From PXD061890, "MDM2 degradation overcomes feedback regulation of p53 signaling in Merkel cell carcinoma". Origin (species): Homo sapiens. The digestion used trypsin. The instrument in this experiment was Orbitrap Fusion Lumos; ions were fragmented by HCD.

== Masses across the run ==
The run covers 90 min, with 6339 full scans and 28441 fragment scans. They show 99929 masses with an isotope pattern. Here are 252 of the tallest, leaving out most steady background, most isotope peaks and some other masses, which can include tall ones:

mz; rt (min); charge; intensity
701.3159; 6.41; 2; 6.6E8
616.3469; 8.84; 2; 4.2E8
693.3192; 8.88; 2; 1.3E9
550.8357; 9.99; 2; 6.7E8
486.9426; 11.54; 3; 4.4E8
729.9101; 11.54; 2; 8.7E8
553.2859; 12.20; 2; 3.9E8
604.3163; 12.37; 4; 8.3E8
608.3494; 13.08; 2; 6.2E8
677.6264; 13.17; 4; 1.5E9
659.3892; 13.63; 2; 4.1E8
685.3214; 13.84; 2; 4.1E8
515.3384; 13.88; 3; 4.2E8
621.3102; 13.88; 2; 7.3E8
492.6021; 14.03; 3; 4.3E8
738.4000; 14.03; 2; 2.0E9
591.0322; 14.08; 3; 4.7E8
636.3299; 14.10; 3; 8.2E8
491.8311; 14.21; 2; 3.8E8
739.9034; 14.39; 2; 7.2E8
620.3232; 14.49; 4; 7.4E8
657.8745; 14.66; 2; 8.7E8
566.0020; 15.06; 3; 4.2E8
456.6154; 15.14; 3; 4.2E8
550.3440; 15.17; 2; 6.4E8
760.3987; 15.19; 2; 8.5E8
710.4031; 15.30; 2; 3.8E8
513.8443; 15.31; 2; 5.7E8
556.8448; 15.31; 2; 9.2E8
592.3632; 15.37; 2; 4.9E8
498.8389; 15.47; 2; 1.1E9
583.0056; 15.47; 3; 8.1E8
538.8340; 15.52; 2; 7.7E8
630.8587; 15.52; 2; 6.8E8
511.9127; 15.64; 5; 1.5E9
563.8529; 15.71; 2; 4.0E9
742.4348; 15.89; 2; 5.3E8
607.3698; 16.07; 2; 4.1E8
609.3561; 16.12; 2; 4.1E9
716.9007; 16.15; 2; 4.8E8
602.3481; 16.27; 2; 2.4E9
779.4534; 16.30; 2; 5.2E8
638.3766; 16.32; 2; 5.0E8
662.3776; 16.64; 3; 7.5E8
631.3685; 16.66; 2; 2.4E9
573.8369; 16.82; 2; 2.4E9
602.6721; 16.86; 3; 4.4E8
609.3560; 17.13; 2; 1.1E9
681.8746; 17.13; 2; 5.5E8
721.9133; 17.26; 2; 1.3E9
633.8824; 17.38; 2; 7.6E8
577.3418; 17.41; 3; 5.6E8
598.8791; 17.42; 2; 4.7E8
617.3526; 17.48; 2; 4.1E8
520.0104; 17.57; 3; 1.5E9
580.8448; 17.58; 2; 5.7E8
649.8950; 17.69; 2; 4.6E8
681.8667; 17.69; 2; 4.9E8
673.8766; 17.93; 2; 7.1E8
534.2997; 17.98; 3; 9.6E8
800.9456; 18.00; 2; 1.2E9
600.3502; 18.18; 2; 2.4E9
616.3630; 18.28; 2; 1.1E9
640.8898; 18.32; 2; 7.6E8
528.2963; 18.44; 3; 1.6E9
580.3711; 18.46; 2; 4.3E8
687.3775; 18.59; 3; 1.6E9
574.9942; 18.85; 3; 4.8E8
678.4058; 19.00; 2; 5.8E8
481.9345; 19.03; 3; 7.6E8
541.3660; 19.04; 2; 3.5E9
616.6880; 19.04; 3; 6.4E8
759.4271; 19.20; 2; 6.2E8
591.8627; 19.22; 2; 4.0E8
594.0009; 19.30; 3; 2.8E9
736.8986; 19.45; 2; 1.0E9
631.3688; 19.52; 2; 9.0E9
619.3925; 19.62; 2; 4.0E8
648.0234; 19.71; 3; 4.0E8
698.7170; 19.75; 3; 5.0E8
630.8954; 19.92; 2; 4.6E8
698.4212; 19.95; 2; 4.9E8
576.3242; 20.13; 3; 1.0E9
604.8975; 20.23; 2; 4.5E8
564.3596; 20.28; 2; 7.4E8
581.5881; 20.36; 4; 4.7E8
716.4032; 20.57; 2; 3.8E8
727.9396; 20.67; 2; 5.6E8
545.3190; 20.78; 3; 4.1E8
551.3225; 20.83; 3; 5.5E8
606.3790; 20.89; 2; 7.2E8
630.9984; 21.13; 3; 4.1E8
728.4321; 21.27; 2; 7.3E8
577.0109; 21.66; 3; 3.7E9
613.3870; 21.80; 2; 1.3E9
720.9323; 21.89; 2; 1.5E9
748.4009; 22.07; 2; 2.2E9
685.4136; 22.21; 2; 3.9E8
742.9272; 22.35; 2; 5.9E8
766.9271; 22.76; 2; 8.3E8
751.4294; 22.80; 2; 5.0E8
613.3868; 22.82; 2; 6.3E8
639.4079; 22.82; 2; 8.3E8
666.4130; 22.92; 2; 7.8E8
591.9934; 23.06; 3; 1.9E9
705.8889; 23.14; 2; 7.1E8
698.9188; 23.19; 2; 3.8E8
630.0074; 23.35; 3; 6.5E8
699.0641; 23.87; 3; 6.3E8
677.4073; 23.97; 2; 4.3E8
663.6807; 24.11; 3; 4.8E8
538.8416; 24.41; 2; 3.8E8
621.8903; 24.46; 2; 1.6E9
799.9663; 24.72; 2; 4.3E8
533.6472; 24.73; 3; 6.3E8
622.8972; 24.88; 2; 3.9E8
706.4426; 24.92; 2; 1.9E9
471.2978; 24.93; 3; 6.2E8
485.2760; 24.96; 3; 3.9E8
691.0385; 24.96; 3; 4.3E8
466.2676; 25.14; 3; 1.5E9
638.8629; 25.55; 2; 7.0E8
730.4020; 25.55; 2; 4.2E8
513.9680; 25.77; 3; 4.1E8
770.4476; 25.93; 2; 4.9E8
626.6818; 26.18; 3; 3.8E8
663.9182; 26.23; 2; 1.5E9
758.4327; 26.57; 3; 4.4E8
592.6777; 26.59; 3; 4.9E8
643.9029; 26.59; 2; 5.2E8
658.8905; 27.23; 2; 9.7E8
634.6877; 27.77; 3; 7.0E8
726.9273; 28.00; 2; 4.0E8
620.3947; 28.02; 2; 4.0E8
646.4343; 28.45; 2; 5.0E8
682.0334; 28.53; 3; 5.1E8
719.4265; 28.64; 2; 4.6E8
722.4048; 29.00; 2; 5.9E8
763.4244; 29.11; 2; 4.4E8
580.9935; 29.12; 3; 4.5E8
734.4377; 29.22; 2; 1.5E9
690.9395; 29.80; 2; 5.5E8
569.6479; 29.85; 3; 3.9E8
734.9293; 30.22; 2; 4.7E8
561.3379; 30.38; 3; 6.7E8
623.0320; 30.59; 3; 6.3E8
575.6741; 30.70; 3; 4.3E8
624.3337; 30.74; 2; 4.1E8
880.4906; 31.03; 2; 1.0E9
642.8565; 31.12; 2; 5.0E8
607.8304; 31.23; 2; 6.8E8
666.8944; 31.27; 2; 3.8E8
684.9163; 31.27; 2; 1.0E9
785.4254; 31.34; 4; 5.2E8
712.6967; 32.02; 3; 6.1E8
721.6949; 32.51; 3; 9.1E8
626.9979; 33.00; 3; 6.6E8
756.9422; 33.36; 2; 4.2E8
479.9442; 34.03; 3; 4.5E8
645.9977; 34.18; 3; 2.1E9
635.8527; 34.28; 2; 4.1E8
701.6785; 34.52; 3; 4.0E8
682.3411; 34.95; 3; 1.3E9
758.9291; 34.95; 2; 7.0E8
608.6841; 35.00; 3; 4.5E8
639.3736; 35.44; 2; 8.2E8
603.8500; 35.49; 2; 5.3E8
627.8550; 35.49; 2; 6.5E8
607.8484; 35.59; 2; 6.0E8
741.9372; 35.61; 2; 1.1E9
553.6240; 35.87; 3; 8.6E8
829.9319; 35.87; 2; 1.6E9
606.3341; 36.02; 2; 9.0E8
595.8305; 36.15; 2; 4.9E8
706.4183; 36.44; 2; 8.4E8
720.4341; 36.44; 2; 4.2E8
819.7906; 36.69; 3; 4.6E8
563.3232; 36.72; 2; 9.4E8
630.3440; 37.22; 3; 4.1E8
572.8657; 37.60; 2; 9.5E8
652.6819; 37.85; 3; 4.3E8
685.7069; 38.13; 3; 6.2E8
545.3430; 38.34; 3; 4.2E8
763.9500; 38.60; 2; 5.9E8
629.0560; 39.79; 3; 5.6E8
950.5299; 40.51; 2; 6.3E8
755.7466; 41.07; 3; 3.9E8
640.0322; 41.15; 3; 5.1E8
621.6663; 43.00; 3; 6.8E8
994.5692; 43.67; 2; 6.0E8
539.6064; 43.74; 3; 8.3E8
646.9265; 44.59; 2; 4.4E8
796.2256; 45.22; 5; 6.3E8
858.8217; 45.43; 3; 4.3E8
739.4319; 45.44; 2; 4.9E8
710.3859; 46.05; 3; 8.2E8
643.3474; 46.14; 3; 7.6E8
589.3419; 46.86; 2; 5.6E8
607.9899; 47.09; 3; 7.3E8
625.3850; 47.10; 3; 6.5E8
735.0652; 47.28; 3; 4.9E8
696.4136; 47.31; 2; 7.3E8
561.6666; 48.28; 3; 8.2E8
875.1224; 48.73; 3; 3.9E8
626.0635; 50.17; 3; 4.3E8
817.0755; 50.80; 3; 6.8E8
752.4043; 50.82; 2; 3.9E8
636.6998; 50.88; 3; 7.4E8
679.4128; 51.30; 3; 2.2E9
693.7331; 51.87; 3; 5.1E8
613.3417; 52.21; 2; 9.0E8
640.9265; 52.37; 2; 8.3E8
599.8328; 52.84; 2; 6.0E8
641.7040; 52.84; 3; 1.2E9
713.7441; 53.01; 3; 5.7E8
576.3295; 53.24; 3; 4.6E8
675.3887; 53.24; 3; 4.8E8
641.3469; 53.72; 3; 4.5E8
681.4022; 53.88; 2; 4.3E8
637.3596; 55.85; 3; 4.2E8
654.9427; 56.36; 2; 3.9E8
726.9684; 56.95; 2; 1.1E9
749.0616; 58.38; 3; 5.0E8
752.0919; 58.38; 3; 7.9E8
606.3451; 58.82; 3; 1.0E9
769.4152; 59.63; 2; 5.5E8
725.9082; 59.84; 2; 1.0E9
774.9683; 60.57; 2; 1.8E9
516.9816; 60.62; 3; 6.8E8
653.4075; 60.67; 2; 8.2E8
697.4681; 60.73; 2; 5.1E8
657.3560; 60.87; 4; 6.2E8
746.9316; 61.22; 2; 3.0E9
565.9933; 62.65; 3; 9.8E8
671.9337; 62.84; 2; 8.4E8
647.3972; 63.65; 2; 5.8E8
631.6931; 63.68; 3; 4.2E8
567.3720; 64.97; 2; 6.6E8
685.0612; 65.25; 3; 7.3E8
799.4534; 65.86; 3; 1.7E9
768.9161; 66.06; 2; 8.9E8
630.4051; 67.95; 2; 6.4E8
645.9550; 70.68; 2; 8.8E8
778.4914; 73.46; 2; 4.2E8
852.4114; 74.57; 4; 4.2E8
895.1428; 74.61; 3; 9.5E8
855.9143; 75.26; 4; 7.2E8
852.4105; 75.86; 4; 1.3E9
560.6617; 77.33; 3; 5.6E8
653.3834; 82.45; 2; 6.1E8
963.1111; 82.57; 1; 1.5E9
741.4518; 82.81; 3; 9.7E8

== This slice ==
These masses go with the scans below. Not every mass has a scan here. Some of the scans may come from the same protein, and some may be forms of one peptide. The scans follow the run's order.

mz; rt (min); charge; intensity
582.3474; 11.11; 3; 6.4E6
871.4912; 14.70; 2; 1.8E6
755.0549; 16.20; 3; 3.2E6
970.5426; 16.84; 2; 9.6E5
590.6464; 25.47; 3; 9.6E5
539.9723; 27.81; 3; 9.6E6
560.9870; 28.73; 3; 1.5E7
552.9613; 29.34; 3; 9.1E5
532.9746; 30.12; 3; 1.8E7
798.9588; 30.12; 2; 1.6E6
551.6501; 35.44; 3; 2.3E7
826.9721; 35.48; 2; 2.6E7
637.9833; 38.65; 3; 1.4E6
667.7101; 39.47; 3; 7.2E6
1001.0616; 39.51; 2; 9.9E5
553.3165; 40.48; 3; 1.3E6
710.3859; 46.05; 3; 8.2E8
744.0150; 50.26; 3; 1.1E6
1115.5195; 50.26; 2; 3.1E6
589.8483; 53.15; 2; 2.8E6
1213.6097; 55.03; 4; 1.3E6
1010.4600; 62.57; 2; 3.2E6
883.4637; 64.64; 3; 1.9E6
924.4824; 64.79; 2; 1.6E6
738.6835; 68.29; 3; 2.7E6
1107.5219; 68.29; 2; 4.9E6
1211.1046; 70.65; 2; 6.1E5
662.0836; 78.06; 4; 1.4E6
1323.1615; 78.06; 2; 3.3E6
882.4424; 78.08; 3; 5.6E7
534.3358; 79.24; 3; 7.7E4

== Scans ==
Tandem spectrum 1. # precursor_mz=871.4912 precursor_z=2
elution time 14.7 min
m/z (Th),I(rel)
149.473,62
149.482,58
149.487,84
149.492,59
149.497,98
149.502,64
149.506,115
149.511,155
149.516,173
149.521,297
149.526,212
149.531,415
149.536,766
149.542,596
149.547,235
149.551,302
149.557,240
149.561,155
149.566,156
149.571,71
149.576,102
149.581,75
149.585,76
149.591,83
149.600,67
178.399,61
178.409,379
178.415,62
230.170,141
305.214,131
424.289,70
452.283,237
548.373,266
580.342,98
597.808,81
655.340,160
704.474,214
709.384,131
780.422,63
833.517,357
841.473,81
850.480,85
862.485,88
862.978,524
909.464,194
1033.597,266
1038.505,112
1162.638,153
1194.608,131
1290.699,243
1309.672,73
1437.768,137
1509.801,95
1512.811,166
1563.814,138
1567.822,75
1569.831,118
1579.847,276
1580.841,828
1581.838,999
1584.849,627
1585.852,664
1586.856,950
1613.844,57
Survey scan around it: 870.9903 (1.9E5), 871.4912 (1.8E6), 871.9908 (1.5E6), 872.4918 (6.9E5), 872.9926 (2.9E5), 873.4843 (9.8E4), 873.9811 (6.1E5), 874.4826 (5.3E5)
Fragment ions: 548.37 [y2]; 704.47 [y3]; 833.52 [y4]; 1033.60 [y6]; 1162.64 [y7]; 1290.70 [y8]; 452.28 [b1]; 580.34 [b2]; 709.38 [b3]; 780.42 [b4]; 909.46 [b5]; 1038.51 [b6]; 1194.61 [b7]; 597.81 [b7²⁺]; 424.29 [a1]; 862.49 [prec-H2O²⁺]; 862.98 [prec-NH3²⁺]; 305.21 [whole tag]
Possible identities:
  (+304.21)-FQEAEERPK(+304.21) 99%
From: Heat shock protein 105 kDa (HSPH1, Q92598)

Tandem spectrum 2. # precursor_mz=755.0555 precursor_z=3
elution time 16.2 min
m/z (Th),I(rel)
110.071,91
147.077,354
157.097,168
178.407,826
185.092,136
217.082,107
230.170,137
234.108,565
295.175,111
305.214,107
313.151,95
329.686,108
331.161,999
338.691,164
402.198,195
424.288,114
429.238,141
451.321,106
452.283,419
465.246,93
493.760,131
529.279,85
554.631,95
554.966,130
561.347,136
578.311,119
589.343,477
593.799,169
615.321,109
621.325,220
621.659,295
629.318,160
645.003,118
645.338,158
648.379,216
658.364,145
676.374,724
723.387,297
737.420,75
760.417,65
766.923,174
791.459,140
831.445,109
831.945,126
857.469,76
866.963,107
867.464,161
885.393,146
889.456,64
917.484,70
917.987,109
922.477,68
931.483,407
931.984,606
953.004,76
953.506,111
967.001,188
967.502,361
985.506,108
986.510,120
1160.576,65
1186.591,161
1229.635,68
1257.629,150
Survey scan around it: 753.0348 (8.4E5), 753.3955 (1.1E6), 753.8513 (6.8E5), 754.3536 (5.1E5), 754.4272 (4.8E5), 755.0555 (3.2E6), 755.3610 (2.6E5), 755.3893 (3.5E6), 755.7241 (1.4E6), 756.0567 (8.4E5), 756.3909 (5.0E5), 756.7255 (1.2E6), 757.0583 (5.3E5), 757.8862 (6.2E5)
Fragment ions: 147.08 [y1]; 234.11 [y2]; 331.16 [y3]; 402.20 [y4]; 452.28 [b1]; 589.34 [b2]; 295.18 [b2²⁺]; 676.37 [b3]; 338.69 [b3²⁺]; 985.51 [b6]; 766.92 [b8²⁺]; 831.45 [b9²⁺]; 866.96 [b10²⁺]; 931.48 [b11²⁺]; 967.00 [b12²⁺]; 217.08 [y2-NH3]; 313.15 [y3-H2O]; 658.36 [b3-H2O]; 329.69 [b3-H2O²⁺]; 967.50 [b6-H2O]; 922.48 [b11-H2O²⁺]; 424.29 [a1]; 561.35 [a2]; 648.38 [a3]; 157.10 [int. SP-CO]; 185.09 [int. SP]; 760.42 [int. PDK(+304.21)D]; 857.47 [int. PPDK(+304.21)D]; 889.46 [int. PDK(+304.21)DE]; 986.51 [int. PPDK(+304.21)DE]; 110.07 [imm(H)]; 305.21 [whole tag]; 831.95 [b9²⁺ M+1]; 867.46 [b10²⁺ M+1]; 931.98 [b11²⁺ M+1]
Possible identities:
  (+304.21)-FHSPPDK(+304.21)DEAEAPSQ 99%
From: DNA repair protein XRCC1 (XRCC1, P18887)

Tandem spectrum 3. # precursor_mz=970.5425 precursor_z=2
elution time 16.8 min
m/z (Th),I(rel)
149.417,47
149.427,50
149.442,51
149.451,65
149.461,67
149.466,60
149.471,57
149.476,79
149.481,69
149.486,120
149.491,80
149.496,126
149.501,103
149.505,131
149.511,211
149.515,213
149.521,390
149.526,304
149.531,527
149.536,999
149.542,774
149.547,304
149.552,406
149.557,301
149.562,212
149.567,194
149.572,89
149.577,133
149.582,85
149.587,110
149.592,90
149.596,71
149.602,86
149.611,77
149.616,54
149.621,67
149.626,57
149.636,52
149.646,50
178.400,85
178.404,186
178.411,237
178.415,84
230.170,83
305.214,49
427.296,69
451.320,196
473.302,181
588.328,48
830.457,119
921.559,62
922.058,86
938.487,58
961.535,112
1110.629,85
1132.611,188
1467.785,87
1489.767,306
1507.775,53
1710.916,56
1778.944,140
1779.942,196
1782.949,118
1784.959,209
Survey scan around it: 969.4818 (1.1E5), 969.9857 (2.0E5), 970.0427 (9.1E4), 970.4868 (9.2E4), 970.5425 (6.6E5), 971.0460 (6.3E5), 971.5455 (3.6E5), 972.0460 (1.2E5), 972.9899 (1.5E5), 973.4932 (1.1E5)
Fragment ions: 451.32 [y1]; 588.33 [y2]; 830.46 [y4]; 1110.63 [b4]; 1489.77 [b7]; 961.54 [prec-H2O²⁺]; 305.21 [whole tag]
Possible identities:
  (+304.21)-K(+304.21)EEDLEDK(+304.21) with a sodium ion in place of a proton (+21.982 Da); the site is not settled 35%
From: Heat shock protein 105 kDa (HSPH1, Q92598), if the peptide is right

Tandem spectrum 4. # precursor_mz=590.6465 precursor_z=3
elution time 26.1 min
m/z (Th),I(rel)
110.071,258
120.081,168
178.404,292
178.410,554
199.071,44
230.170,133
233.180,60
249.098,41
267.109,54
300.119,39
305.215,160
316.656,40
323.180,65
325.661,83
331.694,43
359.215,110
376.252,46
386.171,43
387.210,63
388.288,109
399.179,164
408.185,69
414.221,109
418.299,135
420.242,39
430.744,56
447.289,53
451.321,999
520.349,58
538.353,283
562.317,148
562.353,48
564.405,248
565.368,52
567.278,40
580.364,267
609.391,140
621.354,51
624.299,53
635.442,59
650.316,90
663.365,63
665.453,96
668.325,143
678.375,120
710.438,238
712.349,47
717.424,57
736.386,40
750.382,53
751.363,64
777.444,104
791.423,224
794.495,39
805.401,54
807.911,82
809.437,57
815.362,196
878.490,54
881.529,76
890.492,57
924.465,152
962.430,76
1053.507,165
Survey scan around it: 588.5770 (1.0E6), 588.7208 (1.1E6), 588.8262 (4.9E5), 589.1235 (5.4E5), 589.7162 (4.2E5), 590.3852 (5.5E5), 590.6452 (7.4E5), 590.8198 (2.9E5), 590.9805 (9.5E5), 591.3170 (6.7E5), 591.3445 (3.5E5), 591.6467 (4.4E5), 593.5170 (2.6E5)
Fragment ions: 451.32 [y1]; 580.36 [y2]; 717.42 [y3]; 359.22 [y3²⁺]; 418.30 [b1]; 565.37 [b2]; 809.44 [b4]; 924.47 [b5]; 1053.51 [b6]; 562.35 [y2-H2O]; 791.42 [b4-H2O]; 110.07 [imm(H)]; 120.08 [imm(F)]; 305.22 [whole tag]
Possible identities:
  (+304.21)-LFEDDEHEK(+304.21) 99%
From: PALM2-AKAP2 fusion protein (PALM2AKAP2, Q9Y2D5)
Likely co-fragmented peptide: (+304.21)-AADTQVSETLK(+304.21) (3+), giving 447.29 [b2]; 562.32 [b3]; 564.41 [y2]; 663.37 [b4]; 665.45 [y3]; 794.50 [y4]; 881.53 [y5]; 890.49 [b6]

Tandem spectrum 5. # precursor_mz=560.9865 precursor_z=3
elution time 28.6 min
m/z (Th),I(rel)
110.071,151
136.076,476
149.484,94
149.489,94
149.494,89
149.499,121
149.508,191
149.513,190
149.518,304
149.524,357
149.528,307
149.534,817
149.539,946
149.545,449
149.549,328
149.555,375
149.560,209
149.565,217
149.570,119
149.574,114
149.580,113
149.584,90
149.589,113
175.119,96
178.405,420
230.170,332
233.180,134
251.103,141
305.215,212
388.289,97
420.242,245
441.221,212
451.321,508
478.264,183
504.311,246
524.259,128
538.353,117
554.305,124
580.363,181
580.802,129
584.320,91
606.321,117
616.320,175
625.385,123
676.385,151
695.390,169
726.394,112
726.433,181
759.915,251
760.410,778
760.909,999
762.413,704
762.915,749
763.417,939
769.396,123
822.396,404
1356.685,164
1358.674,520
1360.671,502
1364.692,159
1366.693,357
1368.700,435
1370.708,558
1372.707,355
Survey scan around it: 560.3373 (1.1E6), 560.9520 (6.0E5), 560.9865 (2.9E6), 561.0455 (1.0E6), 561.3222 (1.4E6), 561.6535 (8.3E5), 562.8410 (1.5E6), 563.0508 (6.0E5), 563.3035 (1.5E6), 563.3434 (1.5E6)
Fragment ions: no ion series assigned
Possible identities: unknown

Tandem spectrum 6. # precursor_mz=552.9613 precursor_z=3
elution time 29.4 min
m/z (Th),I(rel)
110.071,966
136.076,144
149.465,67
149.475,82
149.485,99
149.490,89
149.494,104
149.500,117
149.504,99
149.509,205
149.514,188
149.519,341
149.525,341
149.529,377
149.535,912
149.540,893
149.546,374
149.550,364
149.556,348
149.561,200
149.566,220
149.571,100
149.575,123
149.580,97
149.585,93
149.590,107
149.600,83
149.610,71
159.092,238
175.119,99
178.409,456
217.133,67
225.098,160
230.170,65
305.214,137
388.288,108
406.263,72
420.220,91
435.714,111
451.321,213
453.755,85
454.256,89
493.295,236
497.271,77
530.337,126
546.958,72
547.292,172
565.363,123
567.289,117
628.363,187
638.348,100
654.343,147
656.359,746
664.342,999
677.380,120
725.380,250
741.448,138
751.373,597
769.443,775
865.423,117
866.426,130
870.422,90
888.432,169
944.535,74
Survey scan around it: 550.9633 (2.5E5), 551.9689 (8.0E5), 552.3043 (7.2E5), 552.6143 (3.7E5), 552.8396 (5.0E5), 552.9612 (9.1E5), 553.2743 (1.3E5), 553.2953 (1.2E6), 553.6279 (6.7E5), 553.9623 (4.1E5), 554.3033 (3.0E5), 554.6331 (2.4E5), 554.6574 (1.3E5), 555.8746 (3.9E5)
Fragment ions: 175.12 [y1]; 420.22 [y4]; 567.29 [y5]; 664.34 [y6]; 751.37 [y7]; 888.43 [y8]; 406.26 [b1]; 493.30 [b2]; 656.36 [b3]; 769.44 [b4]; 453.76 [b5²⁺]; 497.27 [b6²⁺]; 870.42 [y8-H2O]; 435.71 [y8-H2O²⁺]; 638.35 [b3-H2O]; 628.36 [a3]; 741.45 [a4]; 546.96 [prec-H2O³⁺]; 225.10 [int. HS]; 110.07 [imm(H)]; 136.08 [imm(Y)]; 305.21 [whole tag]; 454.26 [b5²⁺ M+1]
Possible identities:
  (+304.21)-TSYLHSPFSTGR 99%
From: Lysine-specific demethylase 5B (KDM5B, Q9UGL1)

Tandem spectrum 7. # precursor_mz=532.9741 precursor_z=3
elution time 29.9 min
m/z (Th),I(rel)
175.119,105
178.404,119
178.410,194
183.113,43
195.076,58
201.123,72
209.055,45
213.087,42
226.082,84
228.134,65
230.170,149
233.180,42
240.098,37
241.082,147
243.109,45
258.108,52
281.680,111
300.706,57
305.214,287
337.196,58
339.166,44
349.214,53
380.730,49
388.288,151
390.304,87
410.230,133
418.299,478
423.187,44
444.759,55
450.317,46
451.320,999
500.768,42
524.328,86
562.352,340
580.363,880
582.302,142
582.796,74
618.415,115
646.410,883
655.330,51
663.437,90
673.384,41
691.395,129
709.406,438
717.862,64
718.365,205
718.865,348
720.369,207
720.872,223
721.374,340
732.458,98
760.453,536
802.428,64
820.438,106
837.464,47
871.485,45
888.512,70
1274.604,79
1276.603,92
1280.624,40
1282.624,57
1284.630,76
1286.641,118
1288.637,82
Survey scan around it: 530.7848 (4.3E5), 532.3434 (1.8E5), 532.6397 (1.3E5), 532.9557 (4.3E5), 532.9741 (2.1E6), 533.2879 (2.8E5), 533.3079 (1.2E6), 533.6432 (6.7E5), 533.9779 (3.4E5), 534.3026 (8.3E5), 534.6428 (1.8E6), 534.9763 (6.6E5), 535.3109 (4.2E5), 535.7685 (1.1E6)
Fragment ions: 451.32 [y1]; 580.36 [y2]; 709.41 [y3]; 837.46 [y4]; 418.30 [b1]; 646.41 [b3]; 760.45 [b4]; 888.51 [b5]; 562.35 [y2-H2O]; 281.68 [y2-H2O²⁺]; 691.40 [y3-H2O]; 820.44 [y4-NH3]; 410.23 [y4-H2O²⁺]; 871.49 [b5-NH3]; 390.30 [a1]; 618.42 [a3]; 732.46 [a4]; 228.13 [int. LN]; 240.10 [int. QE-H2O]; 243.11 [int. NQ]; 258.11 [int. QE]; 305.21 [whole tag]
Possible identities:
  (+304.21)-LDLNQEEK(+304.21) 99%
From: DNA repair protein XRCC1 (XRCC1, P18887)

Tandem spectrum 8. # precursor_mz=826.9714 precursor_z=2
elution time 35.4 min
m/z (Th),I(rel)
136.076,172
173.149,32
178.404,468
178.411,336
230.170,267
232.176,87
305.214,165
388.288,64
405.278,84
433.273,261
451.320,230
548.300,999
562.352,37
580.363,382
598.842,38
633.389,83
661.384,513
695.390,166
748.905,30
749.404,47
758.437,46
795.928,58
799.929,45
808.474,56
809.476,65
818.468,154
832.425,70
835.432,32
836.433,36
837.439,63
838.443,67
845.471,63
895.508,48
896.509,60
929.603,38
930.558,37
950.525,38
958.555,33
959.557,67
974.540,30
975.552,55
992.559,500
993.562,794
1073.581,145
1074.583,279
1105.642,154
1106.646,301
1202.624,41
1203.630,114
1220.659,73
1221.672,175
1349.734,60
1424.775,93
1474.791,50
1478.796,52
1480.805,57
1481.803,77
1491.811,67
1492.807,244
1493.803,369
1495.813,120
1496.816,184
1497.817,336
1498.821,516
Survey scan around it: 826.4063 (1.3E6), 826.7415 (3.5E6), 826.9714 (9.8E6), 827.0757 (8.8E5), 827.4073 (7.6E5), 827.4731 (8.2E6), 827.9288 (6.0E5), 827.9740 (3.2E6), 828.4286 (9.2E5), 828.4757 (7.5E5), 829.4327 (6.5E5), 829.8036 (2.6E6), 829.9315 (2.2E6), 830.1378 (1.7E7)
Fragment ions: 451.32 [y1]; 580.36 [y2]; 695.39 [y3]; 808.47 [y4]; 895.51 [y5]; 992.56 [y6]; 1105.64 [y7]; 1220.66 [y8]; 433.27 [b1]; 548.30 [b2]; 661.38 [b3]; 758.44 [b4]; 845.47 [b5]; 958.56 [b6]; 1073.58 [b7]; 1202.62 [b8]; 562.35 [y2-H2O]; 974.54 [y6-H2O]; 405.28 [a1]; 633.39 [a3]; 930.56 [a6]; 305.21 [whole tag]
Possible identities:
  (+304.21)-QDLPSLDEK(+304.21) 99%
From: Heat shock protein 105 kDa (HSPH1, Q92598)

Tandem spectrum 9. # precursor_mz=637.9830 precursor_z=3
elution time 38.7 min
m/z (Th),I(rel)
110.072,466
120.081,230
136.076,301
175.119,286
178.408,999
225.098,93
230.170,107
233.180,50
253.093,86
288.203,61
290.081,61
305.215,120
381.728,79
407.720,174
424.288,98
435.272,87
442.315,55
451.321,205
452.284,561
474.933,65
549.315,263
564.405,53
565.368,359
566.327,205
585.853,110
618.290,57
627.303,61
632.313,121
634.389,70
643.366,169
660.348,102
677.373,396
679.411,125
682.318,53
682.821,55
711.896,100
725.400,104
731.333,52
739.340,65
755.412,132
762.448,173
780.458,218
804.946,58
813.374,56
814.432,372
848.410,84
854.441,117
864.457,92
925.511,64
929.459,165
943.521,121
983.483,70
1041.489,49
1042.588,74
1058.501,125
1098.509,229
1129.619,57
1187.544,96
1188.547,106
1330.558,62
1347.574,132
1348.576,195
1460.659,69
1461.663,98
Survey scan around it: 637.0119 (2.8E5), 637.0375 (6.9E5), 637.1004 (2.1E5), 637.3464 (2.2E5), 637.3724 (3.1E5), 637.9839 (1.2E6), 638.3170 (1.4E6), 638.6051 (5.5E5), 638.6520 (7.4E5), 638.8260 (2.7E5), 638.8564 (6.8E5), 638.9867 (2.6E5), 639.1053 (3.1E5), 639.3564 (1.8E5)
Fragment ions: 175.12 [y1]; 288.20 [y2]; 435.27 [y3]; 549.32 [y4]; 677.37 [y5]; 814.43 [y6]; 407.72 [y6²⁺]; 929.46 [y7]; 1058.50 [y8]; 1187.54 [y9]; 1347.57 [y10]; 1460.66 [y11]; 452.28 [b1]; 565.37 [b2]; 725.40 [b3]; 854.44 [b4]; 983.48 [b5]; 1098.51 [b6]; 618.29 [b7²⁺]; 682.32 [b8²⁺]; 739.34 [b9²⁺]; 660.35 [y5-NH3]; 1330.56 [y10-NH3]; 424.29 [a1]; 632.31 [prec-NH3³⁺]; 225.10 [int. DH-CO]; 253.09 [int. DH]; 290.08 [int. C(+57.02)E]; 110.07 [imm(H)]; 120.08 [imm(F)]; 305.22 [whole tag]; 682.82 [b8²⁺ M+1]; 1188.55 [y9 M+1]; 1348.58 [y10 M+1]; 1461.66 [y11 M+1]
Possible identities:
  (+304.21)-FIC(+57.02)EQ(+0.98)DHQNFLR 99%
From: Heat shock protein 105 kDa (HSPH1, Q92598)

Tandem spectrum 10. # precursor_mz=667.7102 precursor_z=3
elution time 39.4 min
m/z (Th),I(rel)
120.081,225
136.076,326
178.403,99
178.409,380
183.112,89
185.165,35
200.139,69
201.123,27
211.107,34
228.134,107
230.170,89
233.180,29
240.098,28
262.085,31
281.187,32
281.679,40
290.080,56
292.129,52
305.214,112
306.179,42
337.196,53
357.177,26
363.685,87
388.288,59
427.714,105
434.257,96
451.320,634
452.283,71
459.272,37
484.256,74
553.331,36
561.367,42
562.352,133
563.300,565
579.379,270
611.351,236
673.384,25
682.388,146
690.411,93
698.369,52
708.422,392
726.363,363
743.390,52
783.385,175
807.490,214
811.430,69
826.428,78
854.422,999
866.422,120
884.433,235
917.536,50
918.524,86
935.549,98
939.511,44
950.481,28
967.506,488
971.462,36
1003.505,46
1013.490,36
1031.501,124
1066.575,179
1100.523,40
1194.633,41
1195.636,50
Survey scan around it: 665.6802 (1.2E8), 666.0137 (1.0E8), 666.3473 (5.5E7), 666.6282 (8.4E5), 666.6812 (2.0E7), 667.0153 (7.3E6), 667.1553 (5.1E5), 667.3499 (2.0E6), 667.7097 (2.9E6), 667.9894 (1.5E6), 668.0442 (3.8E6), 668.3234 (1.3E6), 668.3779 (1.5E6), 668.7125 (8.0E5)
Fragment ions: 451.32 [y1]; 579.38 [y2]; 708.42 [y3]; 807.49 [y4]; 935.55 [y5]; 434.26 [b1]; 563.30 [b2]; 726.36 [b3]; 854.42 [b4]; 967.51 [b5]; 1066.58 [b6]; 1194.63 [b7]; 561.37 [y2-H2O]; 562.35 [y2-NH3]; 281.68 [y2-NH3²⁺]; 690.41 [y3-H2O]; 917.54 [y5-H2O]; 918.52 [y5-NH3]; 459.27 [y5-H2O²⁺]; 950.48 [b5-NH3]; 698.37 [a3]; 826.43 [a4]; 939.51 [a5]; 200.14 [int. VQ-CO]; 228.13 [int. VQ]; 292.13 [int. YQ]; 357.18 [int. QVE]; 136.08 [imm(Y)]; 305.21 [whole tag]; 1195.64 [b7 M+1]
Possible identities:
  (+304.21)-EEYQLVQVEQK(+304.21) 99%
From: Nucleolar RNA helicase 2 (DDX21, Q9NR30)

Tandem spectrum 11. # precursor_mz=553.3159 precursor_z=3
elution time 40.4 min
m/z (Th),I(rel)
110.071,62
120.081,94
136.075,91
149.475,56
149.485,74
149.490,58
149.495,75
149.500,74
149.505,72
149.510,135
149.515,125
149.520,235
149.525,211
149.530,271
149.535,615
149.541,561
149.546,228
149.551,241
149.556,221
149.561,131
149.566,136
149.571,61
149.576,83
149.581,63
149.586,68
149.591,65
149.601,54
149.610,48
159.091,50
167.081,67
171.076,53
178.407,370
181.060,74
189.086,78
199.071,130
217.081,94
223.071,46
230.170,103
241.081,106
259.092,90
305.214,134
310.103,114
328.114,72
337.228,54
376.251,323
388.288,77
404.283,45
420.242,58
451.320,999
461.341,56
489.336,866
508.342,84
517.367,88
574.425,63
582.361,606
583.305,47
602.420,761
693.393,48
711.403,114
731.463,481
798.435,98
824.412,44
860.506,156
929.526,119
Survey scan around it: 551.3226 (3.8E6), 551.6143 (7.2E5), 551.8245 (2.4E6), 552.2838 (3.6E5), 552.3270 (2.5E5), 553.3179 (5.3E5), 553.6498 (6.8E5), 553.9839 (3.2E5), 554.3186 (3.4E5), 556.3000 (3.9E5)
Fragment ions: 451.32 [y1]; 582.36 [y2]; 711.40 [y3]; 798.44 [y4]; 376.25 [b1]; 489.34 [b2]; 602.42 [b3]; 731.46 [b4]; 860.51 [b5]; 693.39 [y3-H2O]; 929.53 [b6-H2O]; 461.34 [a2]; 574.43 [a3]; 189.09 [int. ES-CO]; 199.07 [int. ES-H2O]; 217.08 [int. ES]; 241.08 [int. EE-H2O]; 259.09 [int. EE]; 305.21 [whole tag]
Possible identities:
  (+304.21)-ALIEESEMK(+304.21) 99%
From: Lysine-specific demethylase 5B (KDM5B, Q9UGL1)

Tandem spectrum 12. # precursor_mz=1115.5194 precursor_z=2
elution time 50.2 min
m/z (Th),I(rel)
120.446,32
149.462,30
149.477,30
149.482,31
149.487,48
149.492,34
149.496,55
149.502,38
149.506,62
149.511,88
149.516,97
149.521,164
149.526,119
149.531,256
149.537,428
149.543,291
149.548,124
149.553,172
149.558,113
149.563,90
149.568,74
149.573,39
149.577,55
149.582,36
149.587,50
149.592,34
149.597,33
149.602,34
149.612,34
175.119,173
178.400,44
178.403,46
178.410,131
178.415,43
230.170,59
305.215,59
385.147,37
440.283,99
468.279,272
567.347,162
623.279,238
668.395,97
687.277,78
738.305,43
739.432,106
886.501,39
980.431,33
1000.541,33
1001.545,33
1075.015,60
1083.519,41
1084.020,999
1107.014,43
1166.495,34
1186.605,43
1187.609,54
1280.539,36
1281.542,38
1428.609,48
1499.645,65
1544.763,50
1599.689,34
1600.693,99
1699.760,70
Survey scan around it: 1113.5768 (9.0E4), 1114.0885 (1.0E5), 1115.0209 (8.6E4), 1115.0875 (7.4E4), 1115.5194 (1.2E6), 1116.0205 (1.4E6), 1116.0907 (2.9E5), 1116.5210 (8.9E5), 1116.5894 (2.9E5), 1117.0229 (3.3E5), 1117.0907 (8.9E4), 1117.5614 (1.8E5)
Fragment ions: 175.12 [y1]; 687.28 [y5]; 468.28 [b1]; 567.35 [b2]; 668.40 [b3]; 739.43 [b4]; 886.50 [b5]; 1000.54 [b6]; 1186.61 [b8]; 623.28 [y5-CH4SO]; 738.31 [y6-CH4SO]; 980.43 [y8-CH4SO]; 1166.50 [y10-CH4SO]; 1280.54 [y11-CH4SO]; 1599.69 [y14-CH4SO]; 440.28 [a1]; 1083.52 [prec-CH4SO²⁺]; 1107.01 [prec-NH3²⁺]; 305.22 [whole tag]; 1001.55 [b6 M+1]; 1187.61 [b8 M+1]; 1281.54 [y11-CH4SO M+1]
Possible identities:
  (+304.21)-YVTAFNGELEDYM(+15.99)SDR 99%
From: DNA repair protein XRCC1 (XRCC1, P18887)

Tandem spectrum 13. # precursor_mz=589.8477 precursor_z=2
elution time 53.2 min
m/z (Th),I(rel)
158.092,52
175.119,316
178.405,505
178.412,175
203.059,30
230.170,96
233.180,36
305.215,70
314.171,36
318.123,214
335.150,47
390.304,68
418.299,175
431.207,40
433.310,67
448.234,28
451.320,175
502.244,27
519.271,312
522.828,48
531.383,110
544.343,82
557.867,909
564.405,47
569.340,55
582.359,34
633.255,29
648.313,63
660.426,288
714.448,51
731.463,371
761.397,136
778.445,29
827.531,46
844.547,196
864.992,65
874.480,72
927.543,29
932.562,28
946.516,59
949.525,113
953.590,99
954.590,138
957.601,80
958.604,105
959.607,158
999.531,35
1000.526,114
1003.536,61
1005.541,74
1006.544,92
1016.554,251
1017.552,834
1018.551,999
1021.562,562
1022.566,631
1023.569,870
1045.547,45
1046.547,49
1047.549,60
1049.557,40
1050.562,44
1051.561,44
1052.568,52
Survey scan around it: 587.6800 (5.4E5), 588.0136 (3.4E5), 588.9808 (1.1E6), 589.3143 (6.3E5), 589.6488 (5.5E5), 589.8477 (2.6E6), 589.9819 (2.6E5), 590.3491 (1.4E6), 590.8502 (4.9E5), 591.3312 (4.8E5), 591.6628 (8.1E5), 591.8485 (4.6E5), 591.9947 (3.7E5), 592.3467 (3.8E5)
Fragment ions: 175.12 [y1]; 335.15 [y2]; 448.23 [y3]; 519.27 [y4]; 648.31 [y5]; 761.40 [y6]; 418.30 [b1]; 531.38 [b2]; 660.43 [b3]; 731.46 [b4]; 844.55 [b5]; 158.09 [y1-NH3]; 318.12 [y2-NH3]; 431.21 [y3-NH3]; 502.24 [y4-NH3]; 390.30 [a1]; 314.17 [int. LEA]; 305.22 [whole tag]
Possible identities:
  (+304.21)-LLEALC(+57.02)R 99%
From: Fanconi anemia group E protein (FANCE, Q9HB96)

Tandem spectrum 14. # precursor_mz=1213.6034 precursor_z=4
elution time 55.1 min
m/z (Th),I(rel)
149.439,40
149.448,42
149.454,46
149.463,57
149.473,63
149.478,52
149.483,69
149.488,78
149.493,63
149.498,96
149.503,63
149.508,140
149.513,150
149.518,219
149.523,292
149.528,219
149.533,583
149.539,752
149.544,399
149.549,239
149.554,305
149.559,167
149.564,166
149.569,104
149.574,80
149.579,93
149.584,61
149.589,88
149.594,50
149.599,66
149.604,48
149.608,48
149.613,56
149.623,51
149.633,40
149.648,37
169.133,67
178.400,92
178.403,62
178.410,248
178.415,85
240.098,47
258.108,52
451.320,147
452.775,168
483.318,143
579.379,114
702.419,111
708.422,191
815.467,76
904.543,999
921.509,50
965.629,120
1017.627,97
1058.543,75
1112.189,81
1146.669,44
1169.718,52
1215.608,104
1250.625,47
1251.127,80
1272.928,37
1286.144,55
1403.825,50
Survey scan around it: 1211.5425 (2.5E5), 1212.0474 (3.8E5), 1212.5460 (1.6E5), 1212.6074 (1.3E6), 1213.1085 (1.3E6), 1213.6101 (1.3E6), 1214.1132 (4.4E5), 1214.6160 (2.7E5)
Fragment ions: 451.32 [y1]; 579.38 [y2]; 708.42 [y3]; 904.54 [y5]; 452.78 [y5²⁺]; 1017.63 [y6]; 1146.67 [y7]; 965.63 [b3]; 483.32 [b3²⁺]; 1169.72 [b5]; 1403.83 [b7]; 702.42 [b7²⁺]; 815.47 [b9²⁺]; 921.51 [b11²⁺]; 1058.54 [b13²⁺]; 1250.63 [b17²⁺]; 1286.14 [b18²⁺]; 1251.13 [b17²⁺ M+1]
Possible identities:
  (+304.21)-LK(+304.21)N(+0.98)GFPHPEPDC(+57.02)NPSEAASEESNSEIEQEIPVEQK(+304.21) via the M+2 peak 90%
From: Nucleolar RNA helicase 2 (DDX21, Q9NR30)

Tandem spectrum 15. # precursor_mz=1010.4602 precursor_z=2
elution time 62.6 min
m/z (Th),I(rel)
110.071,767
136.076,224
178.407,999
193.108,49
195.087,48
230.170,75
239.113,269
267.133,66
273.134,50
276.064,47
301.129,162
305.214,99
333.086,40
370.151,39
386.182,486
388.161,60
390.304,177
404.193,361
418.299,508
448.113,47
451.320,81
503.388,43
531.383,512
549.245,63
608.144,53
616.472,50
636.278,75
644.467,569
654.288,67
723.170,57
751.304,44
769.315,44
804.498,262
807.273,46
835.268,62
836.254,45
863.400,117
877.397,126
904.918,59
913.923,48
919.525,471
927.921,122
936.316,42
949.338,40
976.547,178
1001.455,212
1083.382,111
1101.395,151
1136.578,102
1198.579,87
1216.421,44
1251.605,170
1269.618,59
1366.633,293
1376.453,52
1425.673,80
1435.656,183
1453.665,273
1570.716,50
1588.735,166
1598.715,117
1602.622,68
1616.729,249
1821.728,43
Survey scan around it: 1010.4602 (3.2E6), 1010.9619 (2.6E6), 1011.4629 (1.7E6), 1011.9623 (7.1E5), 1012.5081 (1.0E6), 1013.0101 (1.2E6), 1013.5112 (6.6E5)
Fragment ions: 267.13 [y2]; 404.19 [y3]; 654.29 [y5]; 769.32 [y6]; 1101.40 [y9]; 1216.42 [y10]; 1376.45 [y11]; 1602.62 [y13]; 418.30 [b1]; 531.38 [b2]; 644.47 [b3]; 804.50 [b4]; 919.53 [b5]; 976.55 [b6]; 1136.58 [b7]; 1251.61 [b8]; 1366.63 [b9]; 1453.67 [b10]; 1616.73 [b11]; 877.40 [b12²⁺]; 927.92 [b13²⁺]; 386.18 [y3-H2O]; 549.25 [y4-H2O]; 636.28 [y5-H2O]; 751.30 [y6-H2O]; 1083.38 [y9-H2O]; 1435.66 [b10-H2O]; 1598.72 [b11-H2O]; 390.30 [a1]; 503.39 [a2]; 616.47 [a3]; 1425.67 [a10]; 1588.74 [a11]; 1001.46 [prec-H2O²⁺]; 239.11 [int. HT]; 273.13 [int. YH-CO]; 276.06 [int. C(+57.02)D]; 301.13 [int. YH]; 333.09 [int. C(+57.02)DG]; 370.15 [int. SYH-H2O]; 388.16 [int. SYH]; 448.11 [int. DGC(+57.02)D]; 110.07 [imm(H)]; 136.08 [imm(Y)]; 305.21 [whole tag]
Possible identities:
  (+304.21)-LLLC(+57.02)DGC(+57.02)DDSYHTF 99%
From: Lysine-specific demethylase 5B (KDM5B, Q9UGL1) (or a close relative)

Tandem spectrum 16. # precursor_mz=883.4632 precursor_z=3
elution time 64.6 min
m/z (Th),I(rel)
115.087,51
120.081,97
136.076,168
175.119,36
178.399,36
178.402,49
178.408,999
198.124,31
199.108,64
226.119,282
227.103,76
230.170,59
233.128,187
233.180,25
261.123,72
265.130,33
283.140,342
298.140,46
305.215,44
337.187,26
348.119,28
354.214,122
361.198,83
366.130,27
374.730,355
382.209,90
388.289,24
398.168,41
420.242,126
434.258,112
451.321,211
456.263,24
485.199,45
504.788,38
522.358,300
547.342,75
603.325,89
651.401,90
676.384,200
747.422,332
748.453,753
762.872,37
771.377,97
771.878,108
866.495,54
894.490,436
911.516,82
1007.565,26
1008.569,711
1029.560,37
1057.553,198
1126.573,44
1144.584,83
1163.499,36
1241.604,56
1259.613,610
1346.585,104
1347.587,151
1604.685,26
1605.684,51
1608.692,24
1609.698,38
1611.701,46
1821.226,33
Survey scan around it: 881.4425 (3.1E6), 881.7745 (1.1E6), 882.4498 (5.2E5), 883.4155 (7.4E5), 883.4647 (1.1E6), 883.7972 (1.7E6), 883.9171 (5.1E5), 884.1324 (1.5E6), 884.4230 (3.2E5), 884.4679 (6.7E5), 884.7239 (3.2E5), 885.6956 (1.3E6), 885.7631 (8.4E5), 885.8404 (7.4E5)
Fragment ions: 451.32 [y1]; 522.36 [y2]; 651.40 [y3]; 748.45 [y4]; 374.73 [y4²⁺]; 911.52 [y5]; 456.26 [y5²⁺]; 1008.57 [y6]; 504.79 [y6²⁺]; 434.26 [b1]; 547.34 [b2]; 676.38 [b3]; 747.42 [b4]; 894.49 [b5]; 1057.55 [b6]; 1144.58 [b7]; 1259.61 [b8]; 1126.57 [b7-H2O]; 1241.60 [b8-H2O]; 866.50 [a5]; 1029.56 [a6]; 198.12 [int. PQ-CO]; 199.11 [int. PE-CO]; 226.12 [int. PQ]; 227.10 [int. PE]; 233.13 [int. PY-CO]; 261.12 [int. PY]; 283.14 [int. PQG]; 298.14 [int. PEA]; 348.12 [int. YSD-H2O]; 366.13 [int. YSD]; 382.21 [int. PQGV]; 398.17 [int. DPQG]; 120.08 [imm(F)]; 136.08 [imm(Y)]; 305.22 [whole tag]
Possible identities:
  (+304.21)-ELEAFYSDPQGVPYPEAK(+304.21) 99%
From: Heat shock protein 105 kDa (HSPH1, Q92598)

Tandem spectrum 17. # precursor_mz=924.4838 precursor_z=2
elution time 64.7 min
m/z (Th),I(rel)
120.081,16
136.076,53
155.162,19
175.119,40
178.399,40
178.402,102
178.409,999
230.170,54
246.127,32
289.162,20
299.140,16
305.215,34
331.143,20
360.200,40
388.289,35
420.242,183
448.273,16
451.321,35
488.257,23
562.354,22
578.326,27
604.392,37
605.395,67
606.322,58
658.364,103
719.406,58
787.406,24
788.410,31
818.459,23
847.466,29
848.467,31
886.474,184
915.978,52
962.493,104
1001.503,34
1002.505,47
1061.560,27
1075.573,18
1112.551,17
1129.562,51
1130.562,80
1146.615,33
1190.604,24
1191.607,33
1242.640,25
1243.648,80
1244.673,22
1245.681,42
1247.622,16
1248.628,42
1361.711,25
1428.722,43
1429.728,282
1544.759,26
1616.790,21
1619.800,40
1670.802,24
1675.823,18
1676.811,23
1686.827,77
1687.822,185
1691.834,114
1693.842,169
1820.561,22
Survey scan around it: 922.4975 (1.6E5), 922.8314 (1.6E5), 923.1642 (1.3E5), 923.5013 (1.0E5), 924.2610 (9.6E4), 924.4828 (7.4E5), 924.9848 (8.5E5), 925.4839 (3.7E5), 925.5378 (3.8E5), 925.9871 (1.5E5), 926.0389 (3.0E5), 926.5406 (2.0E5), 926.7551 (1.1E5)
Fragment ions: 175.12 [y1]; 289.16 [y3]; 360.20 [y4]; 488.26 [y5]; 658.36 [y7]; 787.41 [y8]; 886.47 [y9]; 1001.50 [y10]; 1129.56 [y11]; 1242.64 [y12]; 1428.72 [y13]; 420.24 [b1]; 606.32 [b2]; 719.41 [b3]; 847.47 [b4]; 962.49 [b5]; 1061.56 [b6]; 1190.60 [b7]; 1247.62 [b8]; 578.33 [a2]; 915.98 [prec-NH3²⁺]; 305.22 [whole tag]; 848.47 [b4 M+1]; 1191.61 [b7 M+1]
Possible identities:
  (+304.21)-DWLQDVEGLQAGGR 99%
From: Lysine-specific demethylase 5B (KDM5B, Q9UGL1)

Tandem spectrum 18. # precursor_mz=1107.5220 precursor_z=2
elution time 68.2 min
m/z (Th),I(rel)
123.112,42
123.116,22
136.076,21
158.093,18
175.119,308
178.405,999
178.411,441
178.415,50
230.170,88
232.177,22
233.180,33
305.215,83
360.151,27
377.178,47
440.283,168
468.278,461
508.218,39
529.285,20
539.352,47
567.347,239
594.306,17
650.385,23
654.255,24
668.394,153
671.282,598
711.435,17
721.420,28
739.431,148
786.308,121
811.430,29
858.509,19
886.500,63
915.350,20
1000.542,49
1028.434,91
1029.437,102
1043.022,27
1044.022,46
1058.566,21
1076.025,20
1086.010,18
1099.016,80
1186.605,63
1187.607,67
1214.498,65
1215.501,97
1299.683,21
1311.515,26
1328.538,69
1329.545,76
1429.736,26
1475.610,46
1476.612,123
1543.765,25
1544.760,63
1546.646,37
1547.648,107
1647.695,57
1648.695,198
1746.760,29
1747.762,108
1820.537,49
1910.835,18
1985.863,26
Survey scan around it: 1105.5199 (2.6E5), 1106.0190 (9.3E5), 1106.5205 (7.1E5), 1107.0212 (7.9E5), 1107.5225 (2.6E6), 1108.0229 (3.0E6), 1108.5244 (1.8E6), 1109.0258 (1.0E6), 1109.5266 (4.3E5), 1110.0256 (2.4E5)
Against scan 12, this peptide measures about 15.99 Da lighter. Recurring here: that scan's b1, b2, b3, b4, b5, b6, b8 and y1. Shifted by that mass: scan 12's y5 to 671.28.
Fragment ions: 175.12 [y1]; 377.18 [y3]; 508.22 [y4]; 671.28 [y5]; 786.31 [y6]; 915.35 [y7]; 1028.43 [y8]; 1214.50 [y10]; 1328.54 [y11]; 1475.61 [y12]; 1546.65 [y13]; 1647.70 [y14]; 1746.76 [y15]; 468.28 [b1]; 567.35 [b2]; 668.39 [b3]; 739.43 [b4]; 886.50 [b5]; 1000.54 [b6]; 1186.61 [b8]; 1299.68 [b9]; 1543.77 [b11]; 158.09 [y1-NH3]; 360.15 [y3-NH3]; 654.26 [y5-NH3]; 1311.52 [y11-NH3]; 650.39 [b3-H2O]; 721.42 [b4-H2O]; 440.28 [a1]; 539.35 [a2]; 711.44 [a4]; 858.51 [a5]; 1099.02 [prec-NH3²⁺]; 136.08 [imm(Y)]; 305.22 [whole tag]; 1029.44 [y8 M+1]; 1187.61 [b8 M+1]; 1215.50 [y10 M+1]; 1329.55 [y11 M+1]
Possible identities:
  (+304.21)-YVTAFNGELEDYMSDR 99%
From: DNA repair protein XRCC1 (XRCC1, P18887)

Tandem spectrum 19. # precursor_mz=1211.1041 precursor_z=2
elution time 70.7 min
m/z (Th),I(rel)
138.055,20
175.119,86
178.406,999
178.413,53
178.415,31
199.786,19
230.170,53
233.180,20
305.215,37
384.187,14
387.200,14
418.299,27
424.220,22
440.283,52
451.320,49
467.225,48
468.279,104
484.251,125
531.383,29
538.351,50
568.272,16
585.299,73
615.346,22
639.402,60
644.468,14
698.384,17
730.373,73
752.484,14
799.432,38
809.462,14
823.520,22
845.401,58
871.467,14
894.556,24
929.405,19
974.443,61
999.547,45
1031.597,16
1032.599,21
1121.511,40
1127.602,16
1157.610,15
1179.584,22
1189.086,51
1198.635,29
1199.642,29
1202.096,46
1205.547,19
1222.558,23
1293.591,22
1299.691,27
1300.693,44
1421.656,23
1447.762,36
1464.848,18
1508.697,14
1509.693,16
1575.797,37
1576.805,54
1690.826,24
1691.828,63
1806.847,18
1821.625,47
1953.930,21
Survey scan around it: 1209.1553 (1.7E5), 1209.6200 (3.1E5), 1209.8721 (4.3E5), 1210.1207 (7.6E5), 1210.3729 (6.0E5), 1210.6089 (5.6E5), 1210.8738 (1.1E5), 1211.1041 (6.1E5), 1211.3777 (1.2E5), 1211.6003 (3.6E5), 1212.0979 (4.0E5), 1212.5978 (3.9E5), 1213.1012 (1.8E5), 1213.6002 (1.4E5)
Fragment ions: 175.12 [y1]; 387.20 [y3]; 484.25 [y4]; 585.30 [y5]; 698.38 [y6]; 799.43 [y7]; 999.55 [y9]; 1127.60 [y10]; 1198.64 [y11]; 1299.69 [y12]; 1575.80 [y14]; 1690.83 [y15]; 468.28 [b1]; 615.35 [b2]; 730.37 [b3]; 845.40 [b4]; 974.44 [b5]; 1121.51 [b6]; 1222.56 [b7]; 1293.59 [b8]; 1421.66 [b9]; 1508.70 [b10]; 467.23 [y4-NH3]; 568.27 [y5-NH3]; 440.28 [a1]; 1202.10 [prec-NH3²⁺]; 305.22 [whole tag]; 1199.64 [y11 M+1]; 1300.69 [y12 M+1]; 1509.69 [b10 M+1]; 1576.81 [y14 M+1]; 1691.83 [y15 M+1]
Possible identities:
  (+304.21)-YFDDEFTAQSITITPPDR via the M+1 peak 99%
From: RAC-beta serine/threonine-protein kinase (AKT2, P31751)

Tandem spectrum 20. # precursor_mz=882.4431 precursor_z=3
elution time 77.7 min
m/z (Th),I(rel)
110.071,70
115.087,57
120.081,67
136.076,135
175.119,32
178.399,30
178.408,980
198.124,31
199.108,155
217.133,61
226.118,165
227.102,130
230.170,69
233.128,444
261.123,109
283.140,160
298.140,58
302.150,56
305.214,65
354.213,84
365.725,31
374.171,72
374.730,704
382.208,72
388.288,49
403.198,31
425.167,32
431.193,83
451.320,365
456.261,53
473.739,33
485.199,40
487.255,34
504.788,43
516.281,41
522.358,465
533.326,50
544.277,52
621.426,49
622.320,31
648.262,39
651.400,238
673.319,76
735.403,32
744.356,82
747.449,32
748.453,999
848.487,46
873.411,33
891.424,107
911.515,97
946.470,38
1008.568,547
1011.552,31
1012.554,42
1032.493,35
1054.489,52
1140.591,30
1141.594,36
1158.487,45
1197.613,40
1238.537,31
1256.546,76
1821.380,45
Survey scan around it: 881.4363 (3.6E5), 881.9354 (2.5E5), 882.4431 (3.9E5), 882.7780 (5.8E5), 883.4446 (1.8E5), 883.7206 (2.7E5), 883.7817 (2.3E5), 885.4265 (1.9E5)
Against scan 16, this peptide measures about 3.06 Da lighter. The peaks in common include that scan's y2, y3, y4, y4²⁺, y5, y5²⁺, y6 and y6²⁺. Moved by the same mass: scan 16's b1 to 431.19 (b4 here), b2 to 544.28 (b5 here), b3 to 673.32 (b6 here), b4 to 744.36 (b7 here), b5 to 891.42 (b8 here).
Fragment ions: 451.32 [y1]; 522.36 [y2]; 651.40 [y3]; 748.45 [y4]; 374.73 [y4²⁺]; 911.52 [y5]; 456.26 [y5²⁺]; 1008.57 [y6]; 504.79 [y6²⁺]; 302.15 [b3]; 431.19 [b4]; 544.28 [b5]; 673.32 [b6]; 744.36 [b7]; 891.42 [b8]; 1054.49 [b9]; 1256.55 [b11]; 365.73 [y4-H2O²⁺]; 873.41 [b8-H2O]; 1238.54 [b11-H2O]; 403.20 [a4]; 516.28 [a5]; 198.12 [int. PQ-CO]; 199.11 [int. PE-CO]; 226.12 [int. PQ]; 227.10 [int. PE]; 233.13 [int. PY-CO]; 261.12 [int. PY]; 283.14 [int. PQG]; 298.14 [int. PEA]; 374.17 [int. PFE]; 382.21 [int. PQGV]; 487.26 [int. PFEL]; 120.08 [imm(F)]; 136.08 [imm(Y)]; 305.21 [whole tag]
Possible identities:
  GPFELEAFYSDPQGVPYPEAK(+304.21) 99%
From: Heat shock protein 105 kDa (HSPH1, Q92598)

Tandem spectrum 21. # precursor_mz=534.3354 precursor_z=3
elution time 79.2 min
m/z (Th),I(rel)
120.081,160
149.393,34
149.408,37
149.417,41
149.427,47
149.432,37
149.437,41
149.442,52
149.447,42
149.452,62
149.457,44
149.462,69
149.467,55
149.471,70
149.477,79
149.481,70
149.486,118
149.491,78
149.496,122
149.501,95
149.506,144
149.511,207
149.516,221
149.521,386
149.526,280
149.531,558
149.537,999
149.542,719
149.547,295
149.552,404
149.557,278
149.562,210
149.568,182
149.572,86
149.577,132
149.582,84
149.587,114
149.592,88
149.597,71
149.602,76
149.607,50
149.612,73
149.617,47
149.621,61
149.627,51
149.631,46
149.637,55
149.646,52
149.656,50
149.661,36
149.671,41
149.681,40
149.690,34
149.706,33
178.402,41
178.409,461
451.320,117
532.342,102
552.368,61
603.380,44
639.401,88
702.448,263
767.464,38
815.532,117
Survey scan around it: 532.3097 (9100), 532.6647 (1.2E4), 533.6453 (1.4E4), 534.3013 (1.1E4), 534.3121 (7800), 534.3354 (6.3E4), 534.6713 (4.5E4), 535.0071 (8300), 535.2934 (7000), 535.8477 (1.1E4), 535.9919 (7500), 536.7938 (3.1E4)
Fragment ions: 451.32 [y1]; 552.37 [y2]; 639.40 [y3]; 532.34 [b2]; 702.45 [b4]; 815.53 [b5]; 120.08 [imm(F)]
Possible identities:
  (+304.21)-LNLGLFSTK(+304.21) 90%
From: Lysine-specific demethylase 6B (KDM6B, O15054)

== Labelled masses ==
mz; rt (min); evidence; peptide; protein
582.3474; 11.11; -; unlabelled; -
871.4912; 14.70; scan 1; (+304.21)-FQEAEERPK(+304.21); HSPH1
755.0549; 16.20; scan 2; (+304.21)-FHSPPDK(+304.21)DEAEAPSQ; XRCC1
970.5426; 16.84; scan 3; (+304.21)-K(+304.21)EEDLEDK(+304.21) + a sodium ion in place of a proton (+21.982 Da) (site open) (only a guess); HSPH1, if the peptide is right
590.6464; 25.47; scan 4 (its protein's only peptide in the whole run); (+304.21)-LFEDDEHEK(+304.21); PALM2AKAP2 (rests on one peptide)
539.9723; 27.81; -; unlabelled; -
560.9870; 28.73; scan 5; unlabelled; -
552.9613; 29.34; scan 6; (+304.21)-TSYLHSPFSTGR; KDM5B
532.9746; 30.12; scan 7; (+304.21)-LDLNQEEK(+304.21); XRCC1
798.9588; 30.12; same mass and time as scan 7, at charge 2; (+304.21)-LDLNQEEK(+304.21); XRCC1
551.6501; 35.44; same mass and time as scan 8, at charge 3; (+304.21)-QDLPSLDEK(+304.21); HSPH1
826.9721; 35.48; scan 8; (+304.21)-QDLPSLDEK(+304.21); HSPH1
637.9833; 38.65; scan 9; (+304.21)-FIC(+57.02)EQ(+0.98)DHQNFLR; HSPH1
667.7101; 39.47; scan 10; (+304.21)-EEYQLVQVEQK(+304.21); DDX21
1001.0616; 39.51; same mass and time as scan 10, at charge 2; (+304.21)-EEYQLVQVEQK(+304.21); DDX21
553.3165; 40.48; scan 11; (+304.21)-ALIEESEMK(+304.21); KDM5B
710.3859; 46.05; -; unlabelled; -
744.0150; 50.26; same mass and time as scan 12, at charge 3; (+304.21)-YVTAFNGELEDYM(+15.99)SDR; XRCC1
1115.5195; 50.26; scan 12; (+304.21)-YVTAFNGELEDYM(+15.99)SDR; XRCC1
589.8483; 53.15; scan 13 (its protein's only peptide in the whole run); (+304.21)-LLEALC(+57.02)R; FANCE (rests on one peptide)
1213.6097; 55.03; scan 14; (+304.21)-LK(+304.21)N(+0.98)GFPHPEPDC(+57.02)NPSEAASEESNSEIEQEIPVEQK(+304.21) via the M+2 peak; DDX21
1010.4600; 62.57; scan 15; (+304.21)-LLLC(+57.02)DGC(+57.02)DDSYHTF; KDM5B (or a close relative)
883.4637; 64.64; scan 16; (+304.21)-ELEAFYSDPQGVPYPEAK(+304.21); HSPH1
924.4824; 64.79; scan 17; (+304.21)-DWLQDVEGLQAGGR; KDM5B
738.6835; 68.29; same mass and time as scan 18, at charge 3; (+304.21)-YVTAFNGELEDYMSDR; XRCC1
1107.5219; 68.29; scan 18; (+304.21)-YVTAFNGELEDYMSDR; XRCC1
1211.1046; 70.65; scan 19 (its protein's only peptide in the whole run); (+304.21)-YFDDEFTAQSITITPPDR via the M+1 peak; AKT2 (rests on one peptide)
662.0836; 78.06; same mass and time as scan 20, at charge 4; GPFELEAFYSDPQGVPYPEAK(+304.21); HSPH1
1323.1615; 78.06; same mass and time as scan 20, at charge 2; GPFELEAFYSDPQGVPYPEAK(+304.21); HSPH1
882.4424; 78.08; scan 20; GPFELEAFYSDPQGVPYPEAK(+304.21); HSPH1
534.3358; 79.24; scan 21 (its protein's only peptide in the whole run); (+304.21)-LNLGLFSTK(+304.21); KDM6B (rests on one peptide)

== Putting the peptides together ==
- Scans 1, 8, 9, 16 and 20: 5 peptides of Heat shock protein 105 kDa (HSPH1, Q92598). These scans cover residues 186-194, 438-458, 656-667 and 706-714 of its 858 residues. Scan 3 may belong here too.
- Scans 2, 7, 12 and 18: 3 peptides of DNA repair protein XRCC1 (XRCC1, P18887). These scans cover residues 149-163, 248-255 and 565-580 of its 633 residues.
- Scans 6, 11, 15 and 17: 4 peptides of Lysine-specific demethylase 5B (KDM5B, Q9UGL1). These scans cover residues 324-337, 781-789, 1019-1032 and 1323-1334 of its 1544 residues. 1 of the peptides could also come from a close relative.
- Scans 10 and 14: 2 peptides of Nucleolar RNA helicase 2 (DDX21, Q9NR30). These scans cover residues 150-184 and 545-555 of its 783 residues.